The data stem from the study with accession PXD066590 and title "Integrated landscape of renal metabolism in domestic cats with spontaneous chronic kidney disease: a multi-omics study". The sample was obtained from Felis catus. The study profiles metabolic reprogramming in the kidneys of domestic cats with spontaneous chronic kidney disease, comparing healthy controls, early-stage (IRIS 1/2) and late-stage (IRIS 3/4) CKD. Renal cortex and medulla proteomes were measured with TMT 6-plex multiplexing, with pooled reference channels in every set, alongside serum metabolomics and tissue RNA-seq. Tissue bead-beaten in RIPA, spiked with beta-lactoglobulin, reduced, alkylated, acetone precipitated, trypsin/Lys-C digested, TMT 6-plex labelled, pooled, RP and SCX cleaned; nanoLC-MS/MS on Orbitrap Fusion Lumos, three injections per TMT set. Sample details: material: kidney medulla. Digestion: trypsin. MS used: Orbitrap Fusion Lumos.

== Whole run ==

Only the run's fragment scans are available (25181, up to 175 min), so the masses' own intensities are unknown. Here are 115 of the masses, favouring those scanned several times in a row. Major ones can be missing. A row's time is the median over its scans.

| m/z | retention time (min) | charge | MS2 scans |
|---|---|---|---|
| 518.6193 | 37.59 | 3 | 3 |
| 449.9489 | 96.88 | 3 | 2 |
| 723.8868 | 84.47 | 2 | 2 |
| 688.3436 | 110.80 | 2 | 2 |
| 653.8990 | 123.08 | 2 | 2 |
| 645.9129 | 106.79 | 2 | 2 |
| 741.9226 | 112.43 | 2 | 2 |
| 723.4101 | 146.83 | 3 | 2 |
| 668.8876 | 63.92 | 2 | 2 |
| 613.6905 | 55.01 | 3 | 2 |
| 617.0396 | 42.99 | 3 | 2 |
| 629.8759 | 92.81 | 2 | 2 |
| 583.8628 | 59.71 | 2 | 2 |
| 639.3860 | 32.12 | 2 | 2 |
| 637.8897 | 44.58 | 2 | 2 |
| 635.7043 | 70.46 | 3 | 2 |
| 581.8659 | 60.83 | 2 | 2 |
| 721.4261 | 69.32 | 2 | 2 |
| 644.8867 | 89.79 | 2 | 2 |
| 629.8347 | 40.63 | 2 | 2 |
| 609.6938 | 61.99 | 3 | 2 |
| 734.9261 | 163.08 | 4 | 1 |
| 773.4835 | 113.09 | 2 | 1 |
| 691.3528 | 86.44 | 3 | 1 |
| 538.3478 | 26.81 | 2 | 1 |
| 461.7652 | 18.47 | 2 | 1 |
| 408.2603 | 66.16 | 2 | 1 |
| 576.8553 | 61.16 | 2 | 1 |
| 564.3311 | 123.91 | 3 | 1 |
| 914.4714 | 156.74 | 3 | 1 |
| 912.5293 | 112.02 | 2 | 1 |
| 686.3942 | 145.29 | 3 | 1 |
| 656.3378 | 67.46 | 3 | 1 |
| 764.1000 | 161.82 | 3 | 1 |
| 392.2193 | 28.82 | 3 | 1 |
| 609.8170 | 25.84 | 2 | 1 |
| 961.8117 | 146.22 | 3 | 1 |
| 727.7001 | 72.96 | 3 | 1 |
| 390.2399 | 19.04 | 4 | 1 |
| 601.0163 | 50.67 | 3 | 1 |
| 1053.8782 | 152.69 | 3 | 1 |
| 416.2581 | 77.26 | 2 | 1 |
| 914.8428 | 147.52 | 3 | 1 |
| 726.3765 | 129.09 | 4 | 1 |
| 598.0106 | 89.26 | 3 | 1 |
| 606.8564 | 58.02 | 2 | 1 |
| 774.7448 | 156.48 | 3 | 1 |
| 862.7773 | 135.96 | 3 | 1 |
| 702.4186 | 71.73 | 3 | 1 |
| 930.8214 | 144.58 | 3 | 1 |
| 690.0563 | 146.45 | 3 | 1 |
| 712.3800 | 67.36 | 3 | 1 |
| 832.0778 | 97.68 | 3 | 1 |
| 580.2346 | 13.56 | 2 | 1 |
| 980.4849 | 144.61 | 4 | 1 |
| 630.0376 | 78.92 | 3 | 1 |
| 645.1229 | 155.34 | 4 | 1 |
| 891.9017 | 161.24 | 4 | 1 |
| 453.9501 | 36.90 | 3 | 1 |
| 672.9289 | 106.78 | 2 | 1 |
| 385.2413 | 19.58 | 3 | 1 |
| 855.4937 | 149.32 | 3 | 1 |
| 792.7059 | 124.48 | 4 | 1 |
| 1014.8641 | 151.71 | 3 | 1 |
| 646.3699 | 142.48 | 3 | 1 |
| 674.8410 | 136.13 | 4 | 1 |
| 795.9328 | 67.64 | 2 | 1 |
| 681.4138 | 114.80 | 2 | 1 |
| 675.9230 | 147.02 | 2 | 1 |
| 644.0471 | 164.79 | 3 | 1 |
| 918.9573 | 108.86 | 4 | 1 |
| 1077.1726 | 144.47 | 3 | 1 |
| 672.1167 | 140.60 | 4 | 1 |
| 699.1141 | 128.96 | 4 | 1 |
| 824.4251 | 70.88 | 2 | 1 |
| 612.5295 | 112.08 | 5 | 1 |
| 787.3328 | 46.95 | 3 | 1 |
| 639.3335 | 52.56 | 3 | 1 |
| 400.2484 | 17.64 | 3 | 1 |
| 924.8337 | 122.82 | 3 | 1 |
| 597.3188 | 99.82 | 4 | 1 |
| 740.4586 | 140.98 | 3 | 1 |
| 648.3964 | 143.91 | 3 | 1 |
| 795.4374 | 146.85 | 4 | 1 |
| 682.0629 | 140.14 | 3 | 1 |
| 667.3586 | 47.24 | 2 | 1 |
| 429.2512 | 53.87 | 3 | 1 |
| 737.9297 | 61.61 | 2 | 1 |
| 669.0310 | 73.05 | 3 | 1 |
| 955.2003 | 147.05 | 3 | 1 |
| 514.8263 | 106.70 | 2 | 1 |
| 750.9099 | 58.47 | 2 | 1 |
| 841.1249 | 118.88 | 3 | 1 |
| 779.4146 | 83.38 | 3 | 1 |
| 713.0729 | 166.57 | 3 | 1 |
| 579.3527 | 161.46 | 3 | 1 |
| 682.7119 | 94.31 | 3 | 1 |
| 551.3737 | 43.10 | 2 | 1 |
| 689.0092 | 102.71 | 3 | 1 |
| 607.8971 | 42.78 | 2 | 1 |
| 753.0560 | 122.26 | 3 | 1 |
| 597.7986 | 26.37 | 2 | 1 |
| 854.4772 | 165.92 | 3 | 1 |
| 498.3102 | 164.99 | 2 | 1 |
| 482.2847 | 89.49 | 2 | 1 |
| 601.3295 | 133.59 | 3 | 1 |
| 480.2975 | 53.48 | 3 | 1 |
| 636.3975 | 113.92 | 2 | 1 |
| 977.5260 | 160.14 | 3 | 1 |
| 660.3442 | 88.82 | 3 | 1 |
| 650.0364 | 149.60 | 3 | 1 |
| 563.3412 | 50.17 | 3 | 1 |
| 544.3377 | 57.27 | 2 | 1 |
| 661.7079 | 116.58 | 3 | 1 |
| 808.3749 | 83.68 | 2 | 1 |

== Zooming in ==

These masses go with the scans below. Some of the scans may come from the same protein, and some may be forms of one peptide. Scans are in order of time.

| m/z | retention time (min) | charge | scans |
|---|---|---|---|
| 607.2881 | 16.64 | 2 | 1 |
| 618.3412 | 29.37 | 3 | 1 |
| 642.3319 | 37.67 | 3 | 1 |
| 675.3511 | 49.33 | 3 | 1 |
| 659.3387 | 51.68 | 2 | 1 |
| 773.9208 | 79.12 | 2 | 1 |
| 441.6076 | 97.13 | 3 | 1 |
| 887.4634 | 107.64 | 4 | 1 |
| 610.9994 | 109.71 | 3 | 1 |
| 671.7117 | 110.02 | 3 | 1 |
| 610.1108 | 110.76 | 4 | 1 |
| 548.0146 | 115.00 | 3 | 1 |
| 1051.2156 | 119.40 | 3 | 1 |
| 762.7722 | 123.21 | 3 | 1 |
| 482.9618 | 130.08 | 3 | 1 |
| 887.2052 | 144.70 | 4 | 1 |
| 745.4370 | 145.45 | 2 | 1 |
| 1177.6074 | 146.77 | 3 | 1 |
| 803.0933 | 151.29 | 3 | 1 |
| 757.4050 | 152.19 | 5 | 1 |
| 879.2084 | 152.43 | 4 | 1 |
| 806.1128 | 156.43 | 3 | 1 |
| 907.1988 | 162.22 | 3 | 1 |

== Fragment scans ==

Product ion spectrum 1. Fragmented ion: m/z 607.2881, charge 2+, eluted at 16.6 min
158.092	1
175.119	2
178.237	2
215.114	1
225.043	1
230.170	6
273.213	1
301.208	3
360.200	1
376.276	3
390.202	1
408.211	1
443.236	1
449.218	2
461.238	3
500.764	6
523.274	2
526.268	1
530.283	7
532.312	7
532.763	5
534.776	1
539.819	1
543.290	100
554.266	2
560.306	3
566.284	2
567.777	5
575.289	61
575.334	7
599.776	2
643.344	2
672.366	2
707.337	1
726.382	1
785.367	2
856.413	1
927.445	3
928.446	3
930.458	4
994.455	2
Plausible peptides:
#1 (tmt)-AC(cam)VM(ox)M(ox)QGR	fairly confident, 90%
Protein: Purine nucleoside phosphorylase (PNP, A0ABI7XWD4)
Fragment ions: 158.092 [y1-NH3]; 175.119 [y1]; 215.114 [y2-NH3]; 230.170 [tag ion]; 273.213 [a1]; 301.208 [b1]; 360.200 [y3]; 443.236 [y4-CH4SO]; 461.238 [b2]; 532.312 [a3]; 560.306 [b3]; 575.289 [precursor-CH4SO++]; 643.344 [b4-CH4SO]; 707.337 [b4]

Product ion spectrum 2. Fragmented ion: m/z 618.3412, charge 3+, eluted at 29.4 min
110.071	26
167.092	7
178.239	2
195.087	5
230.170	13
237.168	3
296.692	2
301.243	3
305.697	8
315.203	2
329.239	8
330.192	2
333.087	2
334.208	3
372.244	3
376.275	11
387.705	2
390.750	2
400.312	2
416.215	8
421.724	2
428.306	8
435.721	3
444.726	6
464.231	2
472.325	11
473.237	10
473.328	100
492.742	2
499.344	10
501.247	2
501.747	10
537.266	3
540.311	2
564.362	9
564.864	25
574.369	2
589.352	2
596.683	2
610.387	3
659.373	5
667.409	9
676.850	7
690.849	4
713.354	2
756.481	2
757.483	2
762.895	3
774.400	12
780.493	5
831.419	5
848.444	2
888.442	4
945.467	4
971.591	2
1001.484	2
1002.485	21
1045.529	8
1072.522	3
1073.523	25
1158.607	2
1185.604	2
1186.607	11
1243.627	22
Plausible peptides:
#1 (tmt)-VVAC(cam)DGGGGALGHPK(tmt)	confident, 99%
Protein: NADH dehydrogenase [ubiquinone] iron-sulfur protein 6, mitochondrial (NDUFS6, A0ABI7VNU6)
Fragment ions: 110.071 [Imm-H]; 167.092 [internal-GH-CO]; 195.087 [internal-GH]; 230.170 [tag ion]; 237.168 [y2++]; 301.243 [a1]; 305.697 [y3++]; 329.239 [b1]; 333.087 [internal-C(cam)DG]; 334.208 [y4++]; 376.275 [y1]; 390.750 [y5++]; 400.312 [a2]; 428.306 [b2]; 473.328 [y2]; 499.344 [b3]; 540.311 [y10++]; 610.387 [y3]; 659.373 [b4]; 667.409 [y4]; 690.849 [b13++]; 713.354 [y13++]; 762.895 [y14++]; 774.400 [b5]; 780.493 [y5]; 831.419 [b6]; 888.442 [b7]; 945.467 [b8]; 1002.485 [b9]; 1045.529 [a10]; 1073.523 [b10]; 1158.607 [a11]; 1186.607 [b11]; 1243.627 [b12]

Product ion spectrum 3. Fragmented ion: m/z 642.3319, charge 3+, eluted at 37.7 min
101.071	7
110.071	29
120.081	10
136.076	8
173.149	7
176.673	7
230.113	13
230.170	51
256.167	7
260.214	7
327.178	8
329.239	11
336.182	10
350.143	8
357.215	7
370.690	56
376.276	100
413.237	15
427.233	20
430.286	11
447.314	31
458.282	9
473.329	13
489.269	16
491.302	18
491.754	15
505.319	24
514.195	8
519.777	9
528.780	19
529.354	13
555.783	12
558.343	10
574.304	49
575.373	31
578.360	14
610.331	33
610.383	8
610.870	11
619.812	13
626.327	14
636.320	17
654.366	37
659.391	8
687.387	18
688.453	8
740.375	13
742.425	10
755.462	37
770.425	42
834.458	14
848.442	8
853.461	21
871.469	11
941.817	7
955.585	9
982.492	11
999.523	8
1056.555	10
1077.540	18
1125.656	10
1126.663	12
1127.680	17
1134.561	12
Plausible peptides:
#1 (tmt)-VETQFQN(deam)GHYDK(tmt)	fairly confident, 95%
Protein: Acetyl-CoA carboxylase 1 (ACACA, A0ABI8ACI9)
Fragment ions: 101.071 [Imm-Q]; 110.071 [Imm-H]; 120.081 [Imm-F]; 136.076 [Imm-Y]; 230.170 [tag ion]; 329.239 [b1]; 376.276 [y1]; 430.286 [a2]; 458.282 [b2]; 491.302 [y2]; 636.320 [b9++]; 654.366 [y3]; 659.391 [a4]; 687.387 [b4]; 834.458 [b5]; 848.442 [y5]; 1077.540 [b7]; 1134.561 [b8]

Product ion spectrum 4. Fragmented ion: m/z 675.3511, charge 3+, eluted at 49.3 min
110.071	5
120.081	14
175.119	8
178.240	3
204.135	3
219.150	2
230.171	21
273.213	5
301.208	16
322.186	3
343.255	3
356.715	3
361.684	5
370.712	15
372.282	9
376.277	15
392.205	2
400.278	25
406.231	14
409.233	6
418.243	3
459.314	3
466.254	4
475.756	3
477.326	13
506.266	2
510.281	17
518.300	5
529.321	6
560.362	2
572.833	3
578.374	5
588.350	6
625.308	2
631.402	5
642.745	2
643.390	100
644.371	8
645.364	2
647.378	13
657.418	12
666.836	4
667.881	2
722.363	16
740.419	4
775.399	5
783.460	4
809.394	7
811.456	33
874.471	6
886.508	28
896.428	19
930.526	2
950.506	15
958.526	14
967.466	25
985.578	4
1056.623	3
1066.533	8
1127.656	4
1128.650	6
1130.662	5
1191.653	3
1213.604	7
Plausible peptides:
#1 (tmt)-GIENPAFVASSPDTPHR	confident, 99%
Protein: Solute carrier organic anion transporter family member (SLCO4A1, A0ABI7WKT5)
Fragment ions: 110.071 [Imm-H]; 120.081 [Imm-F]; 175.119 [y1]; 230.171 [tag ion]; 361.684 [y6++]; 372.282 [a2]; 392.205 [y3-NH3]; 400.278 [b2]; 409.233 [y3]; 510.281 [y4]; 529.321 [b3]; 625.308 [y5]; 722.363 [y6]; 740.419 [b5]; 783.460 [a6]; 809.394 [y7]; 811.456 [b6]; 896.428 [y8]; 930.526 [a7]; 958.526 [b7]; 967.466 [y9]; 1066.533 [y10]; 1213.604 [y11]

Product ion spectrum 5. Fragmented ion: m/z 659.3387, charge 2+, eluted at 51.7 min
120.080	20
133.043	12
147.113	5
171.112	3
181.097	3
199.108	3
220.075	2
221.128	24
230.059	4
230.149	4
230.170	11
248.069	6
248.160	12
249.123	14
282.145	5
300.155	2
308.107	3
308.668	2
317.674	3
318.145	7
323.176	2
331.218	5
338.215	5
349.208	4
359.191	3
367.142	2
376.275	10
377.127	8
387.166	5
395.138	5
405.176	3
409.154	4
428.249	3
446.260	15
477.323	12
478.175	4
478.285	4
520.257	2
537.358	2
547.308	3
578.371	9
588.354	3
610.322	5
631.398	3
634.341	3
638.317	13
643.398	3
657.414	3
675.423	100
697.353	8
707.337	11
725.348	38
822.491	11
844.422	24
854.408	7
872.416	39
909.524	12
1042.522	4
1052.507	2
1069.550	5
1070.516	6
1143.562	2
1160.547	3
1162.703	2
Plausible peptides:
#1 TFC(cam)SFPTTK(tmt)	confident, 99%
Protein: Hemoglobin subunit alpha (HBA, P07405) (or a close relative)
Fragment ions: 120.080 [Imm-F]; 133.043 [Imm-C(cam)]; 171.112 [internal-PT-CO]; 181.097 [internal-PT-H2O]; 199.108 [internal-PT]; 220.075 [internal-C(cam)S-CO]; 221.128 [a2]; 230.059 [internal-C(cam)S-H2O]; 230.170 [tag ion]; 248.069 [internal-C(cam)S]; 249.123 [b2]; 282.145 [internal-PTT-H2O]; 300.155 [internal-PTT]; 308.107 [internal-FC(cam)]; 338.215 [y4++]; 376.275 [y1]; 377.127 [internal-FC(cam)S-H2O]; 395.138 [internal-FC(cam)S]; 409.154 [b3]; 446.260 [y6-H2O++]; 477.323 [y2]; 478.175 [b4-H2O]; 578.371 [y3]; 657.414 [y4-H2O]; 675.423 [y4]; 822.491 [y5]; 909.524 [y6]; 1069.550 [y7]

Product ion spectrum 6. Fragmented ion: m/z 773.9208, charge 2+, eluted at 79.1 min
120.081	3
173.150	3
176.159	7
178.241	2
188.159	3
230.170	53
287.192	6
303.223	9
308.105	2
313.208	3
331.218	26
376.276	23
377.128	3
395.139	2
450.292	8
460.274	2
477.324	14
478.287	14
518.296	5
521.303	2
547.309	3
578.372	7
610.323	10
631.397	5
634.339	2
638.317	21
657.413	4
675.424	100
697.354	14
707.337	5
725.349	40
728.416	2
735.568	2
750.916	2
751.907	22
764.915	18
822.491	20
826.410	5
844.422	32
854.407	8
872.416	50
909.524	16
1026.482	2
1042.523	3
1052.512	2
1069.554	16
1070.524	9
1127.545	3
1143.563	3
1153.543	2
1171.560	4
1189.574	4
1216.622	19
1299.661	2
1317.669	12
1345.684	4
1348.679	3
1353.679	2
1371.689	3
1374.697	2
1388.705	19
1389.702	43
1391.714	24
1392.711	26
Compared with scan 5, the neutral mass is about 229.16 Da heavier. Shared peaks include scan 5's y1, y2, y3, y4, y5, y6 and y7. Moved by the same mass: scan 5's b2 to 478.287, b3 to 638.317.
Plausible peptides:
#1 (tmt)-TFC(cam)SFPTTK(tmt)	confident, 99%
Protein: Hemoglobin subunit alpha (HBA, P07405) (or a close relative)
Fragment ions: 120.081 [Imm-F]; 230.170 [tag ion]; 303.223 [a1]; 308.105 [internal-FC(cam)]; 331.218 [b1]; 376.276 [y1]; 377.128 [internal-FC(cam)S-H2O]; 395.139 [internal-FC(cam)S]; 450.292 [a2]; 460.274 [b2-H2O]; 477.324 [y2]; 478.287 [b2]; 578.372 [y3]; 610.323 [a3]; 638.317 [b3]; 657.413 [y4-H2O]; 675.424 [y4]; 697.354 [a4]; 707.337 [b4-H2O]; 725.349 [b4]; 764.915 [precursor-H2O++]; 822.491 [y5]; 844.422 [a5]; 854.407 [b5-H2O]; 872.416 [b5]; 909.524 [y6]; 1042.523 [a7]; 1052.512 [b7-H2O]; 1069.554 [y7]; 1070.524 [b7]; 1143.563 [a8]; 1171.560 [b8]; 1216.622 [y8]

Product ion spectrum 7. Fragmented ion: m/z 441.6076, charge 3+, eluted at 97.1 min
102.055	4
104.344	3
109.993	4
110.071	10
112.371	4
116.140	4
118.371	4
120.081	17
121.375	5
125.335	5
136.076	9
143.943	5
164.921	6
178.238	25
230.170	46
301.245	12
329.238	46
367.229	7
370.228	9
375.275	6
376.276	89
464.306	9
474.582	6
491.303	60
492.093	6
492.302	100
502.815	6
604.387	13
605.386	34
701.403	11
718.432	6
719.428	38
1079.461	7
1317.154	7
Plausible peptides:
#1 (tmt)-VYINLDK(tmt)	confident, 99%
Protein: NADH dehydrogenase [ubiquinone] iron-sulfur protein 6, mitochondrial (NDUFS6, A0ABI7VNU6)
Fragment ions: 136.076 [Imm-Y]; 230.170 [tag ion]; 301.245 [a1]; 329.238 [b1]; 376.276 [y1]; 464.306 [a2]; 491.303 [y2]; 492.302 [b2]; 604.387 [y3]; 605.386 [b3]; 701.403 [y4-NH3]; 718.432 [y4]; 719.428 [b4]

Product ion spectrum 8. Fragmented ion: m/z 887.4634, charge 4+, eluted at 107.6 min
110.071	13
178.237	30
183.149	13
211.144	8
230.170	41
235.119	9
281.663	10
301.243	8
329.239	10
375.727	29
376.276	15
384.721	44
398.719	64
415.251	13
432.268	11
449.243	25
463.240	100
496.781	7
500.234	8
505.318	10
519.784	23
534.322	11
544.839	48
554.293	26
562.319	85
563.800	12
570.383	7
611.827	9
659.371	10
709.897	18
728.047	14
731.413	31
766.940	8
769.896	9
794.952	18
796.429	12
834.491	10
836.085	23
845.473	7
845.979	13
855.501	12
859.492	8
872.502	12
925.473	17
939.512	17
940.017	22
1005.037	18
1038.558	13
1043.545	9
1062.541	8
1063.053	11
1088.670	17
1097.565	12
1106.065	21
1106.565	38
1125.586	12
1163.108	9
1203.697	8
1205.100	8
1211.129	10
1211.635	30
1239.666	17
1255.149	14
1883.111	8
Plausible peptides:
#1 (tmt)-QGFPHEISPISDMTSTGLSQDK(tmt)PEEK(tmt) picked at isotope +1	fairly confident, 85%
Protein: Microtubule associated protein 1B (MAP1B, A0ABI7Y8G7)
Fragment ions: 110.071 [Imm-H]; 183.149 [internal-PI-CO]; 211.144 [internal-PI]; 230.170 [tag ion]; 235.119 [internal-PH]; 376.276 [y1]; 398.719 [b5++]; 415.251 [b2]; 463.240 [b6++]; 505.318 [y2]; 519.784 [b7++]; 534.322 [a3]; 544.839 [y5++]; 554.293 [b8-H2O++]; 562.319 [b3]; 611.827 [b9++]; 659.371 [b4]; 709.897 [y8++]; 731.413 [y4]; 794.952 [y10++]; 796.429 [b5]; 845.473 [y11++]; 845.979 [y11++ isotope]; 925.473 [b6]; 939.512 [y13++]; 940.017 [y13++ isotope]; 1005.037 [y14++]; 1038.558 [b7]; 1062.541 [y15++]; 1088.670 [y5]; 1106.065 [y16++]; 1106.565 [y16++ isotope]; 1125.586 [b8]; 1203.697 [y6]; 1211.129 [y18++]; 1211.635 [y18++ isotope]

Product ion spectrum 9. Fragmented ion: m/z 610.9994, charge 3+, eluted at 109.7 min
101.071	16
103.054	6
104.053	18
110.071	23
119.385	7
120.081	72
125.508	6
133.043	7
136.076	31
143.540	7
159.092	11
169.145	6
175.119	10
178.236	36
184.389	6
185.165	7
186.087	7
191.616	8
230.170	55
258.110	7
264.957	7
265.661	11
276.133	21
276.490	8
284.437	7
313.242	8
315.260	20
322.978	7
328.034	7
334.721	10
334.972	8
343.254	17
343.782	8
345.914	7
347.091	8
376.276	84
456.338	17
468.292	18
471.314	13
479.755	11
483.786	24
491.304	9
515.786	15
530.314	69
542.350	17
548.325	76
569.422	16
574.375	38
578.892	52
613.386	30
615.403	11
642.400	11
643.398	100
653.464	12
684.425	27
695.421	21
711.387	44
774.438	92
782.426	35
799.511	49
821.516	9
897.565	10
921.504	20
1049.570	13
Plausible peptides:
#1 (tmt)-TAQIMFQAYGDK(tmt)	confident, 99%
Protein: Acetyl-CoA carboxylase 1 (ACACA, A0ABI8ACI9)
Fragment ions: 101.071 [Imm-Q]; 104.053 [Imm-M]; 120.081 [Imm-F]; 136.076 [Imm-Y]; 230.170 [tag ion]; 265.661 [y3-H2O++]; 276.133 [internal-FQ]; 376.276 [y1]; 491.304 [y2]; 530.314 [b3]; 548.325 [y3]; 615.403 [a4]; 643.398 [b4]; 711.387 [y4]; 774.438 [b5]; 782.426 [y5]; 921.504 [b6]; 1049.570 [b7]

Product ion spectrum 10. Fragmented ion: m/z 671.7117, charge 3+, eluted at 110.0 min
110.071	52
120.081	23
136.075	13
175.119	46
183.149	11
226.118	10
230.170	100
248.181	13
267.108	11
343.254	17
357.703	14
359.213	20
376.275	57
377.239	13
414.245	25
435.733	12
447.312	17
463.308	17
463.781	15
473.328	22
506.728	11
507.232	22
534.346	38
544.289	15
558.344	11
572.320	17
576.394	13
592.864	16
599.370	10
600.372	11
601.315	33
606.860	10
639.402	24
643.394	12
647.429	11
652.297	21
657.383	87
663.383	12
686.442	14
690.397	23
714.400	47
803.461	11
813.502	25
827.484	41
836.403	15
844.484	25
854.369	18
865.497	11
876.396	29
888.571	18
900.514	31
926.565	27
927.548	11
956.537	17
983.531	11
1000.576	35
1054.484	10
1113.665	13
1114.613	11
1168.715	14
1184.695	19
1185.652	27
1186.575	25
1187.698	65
Plausible peptides:
#1 (tmt)-DAANILVMGVEHSAK(tmt)	confident, 99%
Protein: DUF155 domain-containing protein (RMND1, A0ABI7Y338)
Fragment ions: 110.071 [Imm-H]; 230.170 [tag ion]; 376.275 [y1]; 447.312 [y2]; 534.346 [y3]; 544.289 [y8++]; 601.315 [b4]; 714.400 [b5]; 827.484 [b6]; 956.537 [y7]; 1114.613 [b9]

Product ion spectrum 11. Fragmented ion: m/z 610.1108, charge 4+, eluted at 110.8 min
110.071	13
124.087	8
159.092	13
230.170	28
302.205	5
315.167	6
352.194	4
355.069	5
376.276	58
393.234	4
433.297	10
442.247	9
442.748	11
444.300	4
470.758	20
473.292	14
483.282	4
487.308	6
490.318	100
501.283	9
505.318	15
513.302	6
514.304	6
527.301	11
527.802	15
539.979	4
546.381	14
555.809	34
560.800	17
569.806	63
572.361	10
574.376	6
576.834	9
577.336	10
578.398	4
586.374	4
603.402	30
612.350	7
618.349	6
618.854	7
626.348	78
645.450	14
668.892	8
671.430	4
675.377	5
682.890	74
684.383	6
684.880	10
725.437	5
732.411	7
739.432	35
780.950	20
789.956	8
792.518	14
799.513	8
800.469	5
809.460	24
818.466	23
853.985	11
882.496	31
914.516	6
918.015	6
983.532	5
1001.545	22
Plausible peptides:
#1 (tmt)-TIQVENSHLILTGAGALNK(tmt)	confident, 99%
Protein: Acetyl-CoA carboxylase 1 (ACACA, A0ABI8ACI9)
Fragment ions: 110.071 [Imm-H]; 230.170 [tag ion]; 302.205 [y3++]; 376.276 [y1]; 444.300 [b2]; 473.292 [y2-NH3]; 490.318 [y2]; 560.800 [b8-H2O++]; 569.806 [b8++]; 572.361 [b3]; 586.374 [y3-NH3]; 603.402 [y3]; 626.348 [b9++]; 671.430 [b4]; 682.890 [b10++]; 739.432 [b11++]; 780.950 [b12-H2O++]; 789.956 [b12++]; 800.469 [b5]; 809.460 [b13-H2O++]; 818.466 [b13++]; 853.985 [b14++]; 882.496 [b15++]; 914.516 [b6]; 918.015 [b16++]; 983.532 [b7-H2O]; 1001.545 [b7]

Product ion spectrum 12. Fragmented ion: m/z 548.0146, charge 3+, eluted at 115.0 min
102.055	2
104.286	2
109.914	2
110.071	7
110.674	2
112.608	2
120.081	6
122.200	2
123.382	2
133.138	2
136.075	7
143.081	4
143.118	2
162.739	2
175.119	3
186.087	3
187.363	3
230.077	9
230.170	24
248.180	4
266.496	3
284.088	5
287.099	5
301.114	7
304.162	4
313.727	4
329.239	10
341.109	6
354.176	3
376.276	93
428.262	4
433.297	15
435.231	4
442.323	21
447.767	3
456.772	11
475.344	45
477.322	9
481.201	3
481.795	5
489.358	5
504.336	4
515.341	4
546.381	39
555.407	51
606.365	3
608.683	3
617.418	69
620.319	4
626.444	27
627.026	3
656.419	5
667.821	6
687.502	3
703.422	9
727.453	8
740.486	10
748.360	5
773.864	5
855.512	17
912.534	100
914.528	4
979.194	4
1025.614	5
Plausible peptides:
#1 (tmt)-VLIANN(deam)GIAAVK(tmt)	confident, 99%
Protein: Acetyl-CoA carboxylase 1 (ACACA, A0ABI8ACI9)
Fragment ions: 143.081 [internal-AA]; 186.087 [internal-AN]; 230.077 [internal-NN(deam)]; 230.170 [tag ion]; 287.099 [internal-NN(deam)G]; 301.114 [internal-ANN(deam)]; 329.239 [b1]; 376.276 [y1]; 442.323 [b2]; 475.344 [y2]; 546.381 [y3]; 555.407 [b3]; 617.418 [y4]; 626.444 [b4]; 740.486 [b5]; 855.512 [b6]; 912.534 [b7]; 1025.614 [b8]

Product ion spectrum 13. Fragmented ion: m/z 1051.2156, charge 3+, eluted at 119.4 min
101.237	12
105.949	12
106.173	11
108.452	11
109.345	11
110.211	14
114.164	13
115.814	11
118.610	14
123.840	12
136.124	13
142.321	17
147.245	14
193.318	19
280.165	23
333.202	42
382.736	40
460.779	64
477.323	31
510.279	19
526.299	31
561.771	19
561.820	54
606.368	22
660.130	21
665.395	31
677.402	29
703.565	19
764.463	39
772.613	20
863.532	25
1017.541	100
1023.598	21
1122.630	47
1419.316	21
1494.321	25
Plausible peptides:
#1 (tmt)-LGQHVVGMAPLSVGSLDDEPGGEAETK(tmt)	fairly confident, 90%
Protein: Elongation factor Ts, mitochondrial (TSFM, A0ABI7X906)
Fragment ions: 333.202 [b4++]; 382.736 [b5++]; 460.779 [b7++]; 477.323 [y2]; 526.299 [b8++]; 561.820 [b9++]; 606.368 [y3]; 665.395 [b4]; 677.402 [y4]; 764.463 [b5]; 863.532 [b6]; 1017.541 [y8]; 1122.630 [b9]

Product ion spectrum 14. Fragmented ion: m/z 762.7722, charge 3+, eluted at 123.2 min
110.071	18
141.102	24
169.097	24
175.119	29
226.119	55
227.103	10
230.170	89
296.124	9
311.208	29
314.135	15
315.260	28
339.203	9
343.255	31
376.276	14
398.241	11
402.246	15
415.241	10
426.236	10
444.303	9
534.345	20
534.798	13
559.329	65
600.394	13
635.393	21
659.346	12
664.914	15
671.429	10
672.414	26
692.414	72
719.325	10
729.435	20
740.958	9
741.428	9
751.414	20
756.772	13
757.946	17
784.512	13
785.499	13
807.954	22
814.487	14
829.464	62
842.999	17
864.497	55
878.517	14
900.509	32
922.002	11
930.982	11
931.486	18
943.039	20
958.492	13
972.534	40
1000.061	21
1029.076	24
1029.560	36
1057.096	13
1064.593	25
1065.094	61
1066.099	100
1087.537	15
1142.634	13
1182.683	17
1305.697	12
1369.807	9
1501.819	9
Plausible peptides:
#1 (tmt)-ITDIIGK(tmt)EEGLGAENLR	confident, 99%
Protein: Acetyl-CoA carboxylase 1 (ACACA, A0ABI8ACI9)
Fragment ions: 175.119 [y1]; 230.170 [tag ion]; 315.260 [a1]; 343.255 [b1]; 402.246 [y3]; 444.303 [b2]; 559.329 [b3]; 600.394 [b7++]; 659.346 [y6]; 664.914 [b8++]; 672.414 [b4]; 729.435 [b9++]; 751.414 [y12++]; 756.772 [precursor-H2O+++]; 757.946 [b10++]; 785.499 [b5]; 807.954 [y13++]; 814.487 [b11++]; 842.999 [b12++]; 864.497 [y14++]; 878.517 [b13++]; 922.002 [y15++]; 943.039 [b14++]; 958.492 [y9]; 972.534 [y16++]; 1000.061 [b15++]; 1087.537 [y10]; 1501.819 [y12]

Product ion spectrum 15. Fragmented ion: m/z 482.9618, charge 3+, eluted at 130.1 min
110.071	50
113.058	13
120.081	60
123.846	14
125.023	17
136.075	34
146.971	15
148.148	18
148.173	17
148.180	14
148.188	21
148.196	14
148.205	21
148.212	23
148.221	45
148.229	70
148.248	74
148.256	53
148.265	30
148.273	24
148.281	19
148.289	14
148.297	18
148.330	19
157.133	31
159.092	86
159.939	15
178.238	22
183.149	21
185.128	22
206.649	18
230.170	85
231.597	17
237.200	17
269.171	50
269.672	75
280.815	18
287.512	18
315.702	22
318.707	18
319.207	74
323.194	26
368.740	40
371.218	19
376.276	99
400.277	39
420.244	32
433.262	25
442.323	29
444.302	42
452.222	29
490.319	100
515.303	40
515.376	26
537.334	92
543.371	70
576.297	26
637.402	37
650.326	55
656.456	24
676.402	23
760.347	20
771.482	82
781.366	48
Plausible peptides:
#1 (tmt)-LTVLDWNK(tmt)	confident, 99%
Protein: N-acetyltransferase domain-containing protein (SAT2, A0ABI8A9H5)
Fragment ions: 159.092 [Imm-W]; 230.170 [tag ion]; 376.276 [y1]; 444.302 [b2]; 490.319 [y2]; 515.376 [a3]; 543.371 [b3]; 656.456 [b4]; 676.402 [y3]; 771.482 [b5]

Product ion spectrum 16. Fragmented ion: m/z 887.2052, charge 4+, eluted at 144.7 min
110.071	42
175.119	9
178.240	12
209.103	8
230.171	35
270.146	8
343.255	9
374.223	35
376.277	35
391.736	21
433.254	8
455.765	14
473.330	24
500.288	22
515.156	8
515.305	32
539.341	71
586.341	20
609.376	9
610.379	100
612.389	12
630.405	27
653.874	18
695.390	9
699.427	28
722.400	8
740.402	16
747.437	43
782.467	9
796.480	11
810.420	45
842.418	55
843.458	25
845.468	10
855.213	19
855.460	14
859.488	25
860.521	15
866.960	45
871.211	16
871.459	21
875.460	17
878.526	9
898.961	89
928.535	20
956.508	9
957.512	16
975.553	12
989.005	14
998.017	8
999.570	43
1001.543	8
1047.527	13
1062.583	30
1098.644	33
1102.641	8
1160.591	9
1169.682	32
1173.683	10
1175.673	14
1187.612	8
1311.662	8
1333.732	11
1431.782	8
Plausible peptides:
#1 (tmt)-VADALTQAVAHM(ox)DDLPTAM(ox)SALSDLHAYK(tmt)	confident, 99%
Protein: Hemoglobin subunit alpha (HBA, P07405) (or a close relative)
Fragment ions: 110.071 [Imm-H]; 209.103 [internal-AH]; 230.171 [tag ion]; 270.146 [internal-PTA]; 374.223 [y4++]; 376.277 [y1]; 515.156 [internal-HM(ox)DD]; 515.305 [b3]; 539.341 [y2]; 586.341 [b4]; 610.379 [y3]; 653.874 [b11++]; 699.427 [b5]; 747.437 [y4]; 782.467 [b6-H2O]; 842.418 [b14++]; 843.458 [y14-CH4SO++]; 860.521 [y5]; 871.211 [precursor-CH4SO++++]; 871.459 [precursor-CH4SO++++ isotope]; 875.460 [y14++]; 898.961 [b15++]; 928.535 [b7]; 975.553 [y6]; 989.005 [b17-H2O++]; 998.017 [b17++]; 999.570 [b8]; 1062.583 [y7]; 1098.644 [b9]; 1169.682 [b10]; 1175.673 [y8]; 1333.732 [y10]

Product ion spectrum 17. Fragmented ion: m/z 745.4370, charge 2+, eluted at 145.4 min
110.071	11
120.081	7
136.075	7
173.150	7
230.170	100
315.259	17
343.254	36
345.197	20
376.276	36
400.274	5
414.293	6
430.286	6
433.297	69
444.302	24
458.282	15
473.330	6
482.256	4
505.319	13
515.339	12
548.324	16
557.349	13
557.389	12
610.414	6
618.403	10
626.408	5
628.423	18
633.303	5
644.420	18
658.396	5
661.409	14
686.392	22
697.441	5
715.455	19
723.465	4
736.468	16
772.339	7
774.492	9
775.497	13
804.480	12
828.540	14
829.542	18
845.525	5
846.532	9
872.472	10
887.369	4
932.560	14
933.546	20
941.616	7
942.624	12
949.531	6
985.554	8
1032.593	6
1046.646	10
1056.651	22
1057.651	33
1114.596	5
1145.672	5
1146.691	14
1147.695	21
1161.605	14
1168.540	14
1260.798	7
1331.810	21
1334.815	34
Plausible peptides:
#1 (tmt)-DLVEWLEK(tmt)	confident, 99%
Protein: Acetyl-CoA carboxylase 1 (ACACA, A0ABI8ACI9)
Fragment ions: 230.170 [tag ion]; 345.197 [b1]; 376.276 [y1]; 430.286 [a2]; 458.282 [b2]; 505.319 [y2]; 557.349 [b3]; 618.403 [y3]; 658.396 [a4]; 686.392 [b4]; 804.480 [y4]; 872.472 [b5]; 985.554 [b6]; 1032.593 [y6]; 1114.596 [b7]; 1145.672 [y7]

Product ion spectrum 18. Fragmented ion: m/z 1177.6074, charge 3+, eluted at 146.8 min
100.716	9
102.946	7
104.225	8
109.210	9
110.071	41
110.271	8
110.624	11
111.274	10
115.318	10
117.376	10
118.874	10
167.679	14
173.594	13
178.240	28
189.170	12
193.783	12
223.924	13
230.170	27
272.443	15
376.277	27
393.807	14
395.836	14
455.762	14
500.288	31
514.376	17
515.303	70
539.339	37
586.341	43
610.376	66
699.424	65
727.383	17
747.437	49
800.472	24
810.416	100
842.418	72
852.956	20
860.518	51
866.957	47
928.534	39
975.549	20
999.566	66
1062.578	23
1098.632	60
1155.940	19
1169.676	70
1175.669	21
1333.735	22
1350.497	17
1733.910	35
Plausible peptides:
#1 (tmt)-VADALTQAVAHM(ox)DDLPTAMSALSDLHAYK(tmt) picked at isotope +1	confident, 99%
Protein: Hemoglobin subunit alpha (HBA, P07405) (or a close relative)
Fragment ions: 110.071 [Imm-H]; 230.170 [tag ion]; 376.277 [y1]; 515.303 [b3]; 539.339 [y2]; 586.341 [b4]; 610.376 [y3]; 699.424 [b5]; 727.383 [b12++]; 747.437 [y4]; 800.472 [b6]; 810.416 [y13-NH3++]; 842.418 [b14++]; 860.518 [y5]; 928.534 [b7]; 975.549 [y6]; 999.566 [b8]; 1062.578 [y7]; 1098.632 [b9]; 1155.940 [precursor-CH4SO+++]; 1169.676 [b10]; 1175.669 [y8]; 1333.735 [y10]; 1733.910 [y14]

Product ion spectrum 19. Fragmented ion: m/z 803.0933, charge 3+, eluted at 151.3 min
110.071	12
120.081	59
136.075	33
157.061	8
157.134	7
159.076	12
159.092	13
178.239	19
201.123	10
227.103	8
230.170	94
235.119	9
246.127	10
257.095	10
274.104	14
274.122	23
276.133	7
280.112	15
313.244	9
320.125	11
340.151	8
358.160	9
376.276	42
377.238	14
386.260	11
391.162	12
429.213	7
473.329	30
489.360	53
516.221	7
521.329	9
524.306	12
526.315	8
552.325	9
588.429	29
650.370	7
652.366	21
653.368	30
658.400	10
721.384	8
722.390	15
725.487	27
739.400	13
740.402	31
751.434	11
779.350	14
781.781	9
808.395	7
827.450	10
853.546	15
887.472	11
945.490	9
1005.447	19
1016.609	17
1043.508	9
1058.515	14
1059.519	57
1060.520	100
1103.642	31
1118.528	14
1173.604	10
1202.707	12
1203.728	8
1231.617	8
Plausible peptides: unidentified

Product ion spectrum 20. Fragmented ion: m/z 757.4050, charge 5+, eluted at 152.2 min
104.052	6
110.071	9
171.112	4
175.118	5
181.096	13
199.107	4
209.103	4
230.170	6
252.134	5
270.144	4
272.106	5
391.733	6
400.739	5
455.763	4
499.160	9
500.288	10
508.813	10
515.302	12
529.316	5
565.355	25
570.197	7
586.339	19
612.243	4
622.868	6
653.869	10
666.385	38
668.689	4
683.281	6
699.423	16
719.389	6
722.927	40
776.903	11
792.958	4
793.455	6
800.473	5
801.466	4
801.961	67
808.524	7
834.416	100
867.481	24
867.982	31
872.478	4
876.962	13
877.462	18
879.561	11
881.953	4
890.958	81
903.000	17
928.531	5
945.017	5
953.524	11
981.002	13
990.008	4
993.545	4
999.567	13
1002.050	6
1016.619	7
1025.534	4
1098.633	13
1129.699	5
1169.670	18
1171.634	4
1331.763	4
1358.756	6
Compared with scan 16, the neutral mass is about 237.20 Da heavier. Recurring here: that scan's b3, b4, b5, b7, b8, b9, b10 and b11++.
Plausible peptides:
#1 (tmt)-VADALTQAVAHMDDLPTAMSALSDLHAYK(tmt)LR	confident, 99%
Protein: Hemoglobin subunit alpha (HBA, P07405) (or a close relative)
Fragment ions: 104.052 [Imm-M]; 110.071 [Imm-H]; 171.112 [internal-AV]; 175.118 [y1]; 181.096 [internal-PT-H2O]; 199.107 [internal-PT]; 209.103 [internal-AH]; 230.170 [tag ion]; 252.134 [internal-PTA-H2O]; 270.144 [internal-PTA]; 499.160 [internal-HMDD]; 508.813 [y6++]; 515.302 [b3]; 565.355 [y7++]; 586.339 [b4]; 622.868 [y8++]; 653.869 [b11++]; 666.385 [y9++]; 699.423 [b5]; 719.389 [b12++]; 722.927 [y10++]; 776.903 [b13++]; 792.958 [y12-H2O++]; 793.455 [y12-NH3++]; 800.473 [b6]; 801.961 [y12++]; 808.524 [y4]; 834.416 [b14++]; 867.481 [y13++]; 867.982 [y13++ isotope]; 879.561 [y5]; 881.953 [b15-H2O++]; 890.958 [b15++]; 903.000 [y14++]; 928.531 [b7]; 945.017 [y15-NH3++]; 953.524 [y15++]; 981.002 [b17-H2O++]; 990.008 [b17++]; 993.545 [y16-NH3++]; 999.567 [b8]; 1002.050 [y16++]; 1016.619 [y6]; 1025.534 [b18++]; 1098.633 [b9]; 1129.699 [y7]; 1169.670 [b10]; 1331.763 [y9]

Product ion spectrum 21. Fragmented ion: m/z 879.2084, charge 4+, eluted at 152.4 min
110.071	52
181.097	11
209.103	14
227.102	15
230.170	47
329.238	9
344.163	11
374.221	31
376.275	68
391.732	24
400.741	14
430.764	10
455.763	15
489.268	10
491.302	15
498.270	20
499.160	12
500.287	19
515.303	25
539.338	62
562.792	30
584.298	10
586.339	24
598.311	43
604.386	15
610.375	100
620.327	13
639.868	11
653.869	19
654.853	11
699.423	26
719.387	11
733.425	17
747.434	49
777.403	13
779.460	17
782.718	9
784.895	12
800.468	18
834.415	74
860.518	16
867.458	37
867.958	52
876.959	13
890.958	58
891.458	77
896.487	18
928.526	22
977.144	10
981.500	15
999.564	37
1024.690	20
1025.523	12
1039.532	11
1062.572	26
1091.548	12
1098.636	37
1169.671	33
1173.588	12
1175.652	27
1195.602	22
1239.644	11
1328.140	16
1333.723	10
Relative to scan 16, this peptide measures about 31.99 Da lighter. Shared peaks include scan 16's y2, y3, y4, y4++, y5, y7, y8 and y10.
Plausible peptides:
#1 (tmt)-VADALTQAVAHMDDLPTAMSALSDLHAYK(tmt)	confident, 99%
Protein: Hemoglobin subunit alpha (HBA, P07405) (or a close relative)
Fragment ions: 110.071 [Imm-H]; 209.103 [internal-AH]; 230.170 [tag ion]; 329.238 [b1]; 374.221 [y4++]; 376.275 [y1]; 430.764 [y5++]; 499.160 [internal-HMDD]; 515.303 [b3]; 539.338 [y2]; 586.339 [b4]; 610.375 [y3]; 653.869 [b11++]; 699.423 [b5]; 719.387 [b12++]; 747.434 [y4]; 800.468 [b6]; 834.415 [b14++]; 860.518 [y5]; 867.458 [y14++]; 867.958 [y14++ isotope]; 890.958 [b15++]; 891.458 [b15++ isotope]; 928.526 [b7]; 999.564 [b8]; 1025.523 [b18++]; 1062.572 [y7]; 1098.636 [b9]; 1169.671 [b10]; 1175.652 [y8]; 1333.723 [y10]

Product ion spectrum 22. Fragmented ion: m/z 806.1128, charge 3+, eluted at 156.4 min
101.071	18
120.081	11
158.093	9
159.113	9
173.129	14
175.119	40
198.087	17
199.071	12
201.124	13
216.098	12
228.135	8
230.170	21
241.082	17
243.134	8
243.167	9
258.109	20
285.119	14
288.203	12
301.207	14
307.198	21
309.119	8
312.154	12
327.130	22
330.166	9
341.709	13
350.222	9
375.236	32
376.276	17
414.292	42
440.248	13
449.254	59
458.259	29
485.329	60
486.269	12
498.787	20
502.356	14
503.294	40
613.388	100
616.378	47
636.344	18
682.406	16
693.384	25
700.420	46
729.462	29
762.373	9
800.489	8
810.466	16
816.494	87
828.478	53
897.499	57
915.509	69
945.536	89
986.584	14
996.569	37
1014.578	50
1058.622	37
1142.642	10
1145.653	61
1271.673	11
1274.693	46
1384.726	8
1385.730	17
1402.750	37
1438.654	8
Plausible peptides:
#1 (tmt)-AIAQSQSVQESLESLLQSIR	confident, 99%
Protein: Microtubule actin crosslinking factor 1 (MACF1, A0ABI8AGN4)
Fragment ions: 101.071 [Imm-Q]; 158.093 [y1-NH3]; 173.129 [internal-SL-CO]; 175.119 [y1]; 198.087 [internal-QS-H2O]; 201.124 [internal-SL]; 216.098 [internal-QS]; 228.135 [internal-VQ]; 230.170 [tag ion]; 243.134 [internal-LE]; 258.109 [internal-QE]; 288.203 [y2]; 301.207 [b1]; 312.154 [internal-ESL-H2O]; 330.166 [internal-ESL]; 375.236 [y3]; 414.292 [b2]; 485.329 [b3]; 486.269 [y4-NH3]; 503.294 [y4]; 613.388 [b4]; 616.378 [y5]; 682.406 [b5-H2O]; 700.420 [b5]; 729.462 [y6]; 810.466 [b6-H2O]; 816.494 [y7]; 828.478 [b6]; 897.499 [b7-H2O]; 915.509 [b7]; 945.536 [y8]; 986.584 [a8]; 996.569 [b8-H2O]; 1014.578 [b8]; 1058.622 [y9]; 1142.642 [b9]; 1145.653 [y10]; 1271.673 [b10]; 1274.693 [y11]; 1385.730 [y12-NH3]; 1402.750 [y12]

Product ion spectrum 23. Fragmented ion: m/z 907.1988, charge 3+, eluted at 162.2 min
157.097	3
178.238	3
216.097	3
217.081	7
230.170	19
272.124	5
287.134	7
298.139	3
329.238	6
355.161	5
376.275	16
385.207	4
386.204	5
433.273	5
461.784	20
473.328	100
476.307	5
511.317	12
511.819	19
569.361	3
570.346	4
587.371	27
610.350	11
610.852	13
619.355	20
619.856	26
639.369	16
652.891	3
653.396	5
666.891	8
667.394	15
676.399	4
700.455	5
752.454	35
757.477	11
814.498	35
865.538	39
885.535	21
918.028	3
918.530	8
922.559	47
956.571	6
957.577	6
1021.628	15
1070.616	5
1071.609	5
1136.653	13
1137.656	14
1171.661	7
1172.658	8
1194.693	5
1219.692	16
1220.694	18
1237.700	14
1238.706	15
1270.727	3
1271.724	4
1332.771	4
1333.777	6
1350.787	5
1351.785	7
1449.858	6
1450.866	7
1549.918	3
Plausible peptides:
#1 (tmt)-VFYLLGVDTLVVTNAAGGLNPK(tmt)	confident, 99%
Protein: Purine nucleoside phosphorylase (PNP, A0ABI7XWD4)
Fragment ions: 157.097 [internal-GV]; 216.097 [internal-TN]; 217.081 [internal-DT]; 230.170 [tag ion]; 272.124 [internal-GVD]; 287.134 [internal-TNA]; 329.238 [b1]; 376.275 [y1]; 385.207 [internal-LGVD]; 386.204 [internal-VTNA]; 473.328 [y2]; 476.307 [b2]; 569.361 [y3-H2O]; 570.346 [y3-NH3]; 587.371 [y3]; 639.369 [b3]; 676.399 [y12-H2O++]; 700.455 [y4]; 752.454 [b4]; 757.477 [y5]; 814.498 [y6]; 865.538 [b5]; 885.535 [y7]; 922.559 [b6]; 956.571 [y8]; 957.577 [y8 isotope]; 1021.628 [b7]; 1070.616 [y9]; 1136.653 [b8]; 1137.656 [b8 isotope]; 1171.661 [y10]; 1172.658 [y10 isotope]; 1219.692 [b9-H2O]; 1220.694 [b9-H2O isotope]; 1237.700 [b9]; 1238.706 [b9 isotope]; 1270.727 [y11]; 1271.724 [y11 isotope]; 1332.771 [b10-H2O]; 1333.777 [b10-H2O isotope]; 1350.787 [b10]; 1351.785 [y12-H2O]; 1449.858 [b11]; 1450.866 [b11 isotope]

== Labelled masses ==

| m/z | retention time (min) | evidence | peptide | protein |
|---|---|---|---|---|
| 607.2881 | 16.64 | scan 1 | (tmt)-AC(cam)VM(ox)M(ox)QGR | PNP |
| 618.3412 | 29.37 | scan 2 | (tmt)-VVAC(cam)DGGGGALGHPK(tmt) | NDUFS6 |
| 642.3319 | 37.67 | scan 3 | (tmt)-VETQFQN(deam)GHYDK(tmt) | ACACA |
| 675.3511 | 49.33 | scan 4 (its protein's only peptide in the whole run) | (tmt)-GIENPAFVASSPDTPHR | SLCO4A1 (rests on one peptide) |
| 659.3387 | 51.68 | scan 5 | TFC(cam)SFPTTK(tmt) | HBA (or a close relative) |
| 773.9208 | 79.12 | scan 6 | (tmt)-TFC(cam)SFPTTK(tmt) | HBA (or a close relative) |
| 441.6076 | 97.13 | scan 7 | (tmt)-VYINLDK(tmt) | NDUFS6 |
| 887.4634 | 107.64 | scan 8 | (tmt)-QGFPHEISPISDMTSTGLSQDK(tmt)PEEK(tmt) picked at isotope +1 | MAP1B |
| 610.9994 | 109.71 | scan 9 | (tmt)-TAQIMFQAYGDK(tmt) | ACACA |
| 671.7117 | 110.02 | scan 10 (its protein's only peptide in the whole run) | (tmt)-DAANILVMGVEHSAK(tmt) | RMND1 (rests on one peptide) |
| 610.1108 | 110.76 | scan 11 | (tmt)-TIQVENSHLILTGAGALNK(tmt) | ACACA |
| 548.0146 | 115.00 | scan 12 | (tmt)-VLIANN(deam)GIAAVK(tmt) | ACACA |
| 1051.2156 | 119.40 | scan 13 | (tmt)-LGQHVVGMAPLSVGSLDDEPGGEAETK(tmt) | TSFM |
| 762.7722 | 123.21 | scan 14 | (tmt)-ITDIIGK(tmt)EEGLGAENLR | ACACA |
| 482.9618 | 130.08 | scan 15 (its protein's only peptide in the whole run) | (tmt)-LTVLDWNK(tmt) | SAT2 (rests on one peptide) |
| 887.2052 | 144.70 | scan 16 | (tmt)-VADALTQAVAHM(ox)DDLPTAM(ox)SALSDLHAYK(tmt) | HBA (or a close relative) |
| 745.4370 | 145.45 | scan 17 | (tmt)-DLVEWLEK(tmt) | ACACA |
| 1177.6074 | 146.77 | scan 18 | (tmt)-VADALTQAVAHM(ox)DDLPTAMSALSDLHAYK(tmt) picked at isotope +1 | HBA (or a close relative) |
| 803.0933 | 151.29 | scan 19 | unlabelled | - |
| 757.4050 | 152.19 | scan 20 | (tmt)-VADALTQAVAHMDDLPTAMSALSDLHAYK(tmt)LR | HBA (or a close relative) |
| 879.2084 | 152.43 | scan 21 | (tmt)-VADALTQAVAHMDDLPTAMSALSDLHAYK(tmt) | HBA (or a close relative) |
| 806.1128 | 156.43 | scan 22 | (tmt)-AIAQSQSVQESLESLLQSIR | MACF1 |
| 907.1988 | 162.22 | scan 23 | (tmt)-VFYLLGVDTLVVTNAAGGLNPK(tmt) | PNP |

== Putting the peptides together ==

- Scans 1 and 23: 2 peptides of Purine nucleoside phosphorylase (PNP, A0ABI7XWD4). These scans cover residues 91-98 and 116-137 of its 303 residues.
- Scans 2 and 7: 2 peptides of NADH dehydrogenase [ubiquinone] iron-sulfur protein 6, mitochondrial (NDUFS6, A0ABI7VNU6). These scans cover residues 84-105 of its 125 residues.
- Scans 3, 9, 11, 12, 14 and 17: 6 peptides of Acetyl-CoA carboxylase 1 (ACACA, A0ABI8ACI9). These scans cover residues 160-171, 1036-1047, 1592-1603, 1821-1837, 1877-1895 and 2308-2315 of its 2385 residues.
- Scans 5, 6, 16, 18, 20 and 21: 3 peptides of Hemoglobin subunit alpha (HBA, P07405). These scans cover residues 32-40 and 62-92 of its 141 residues.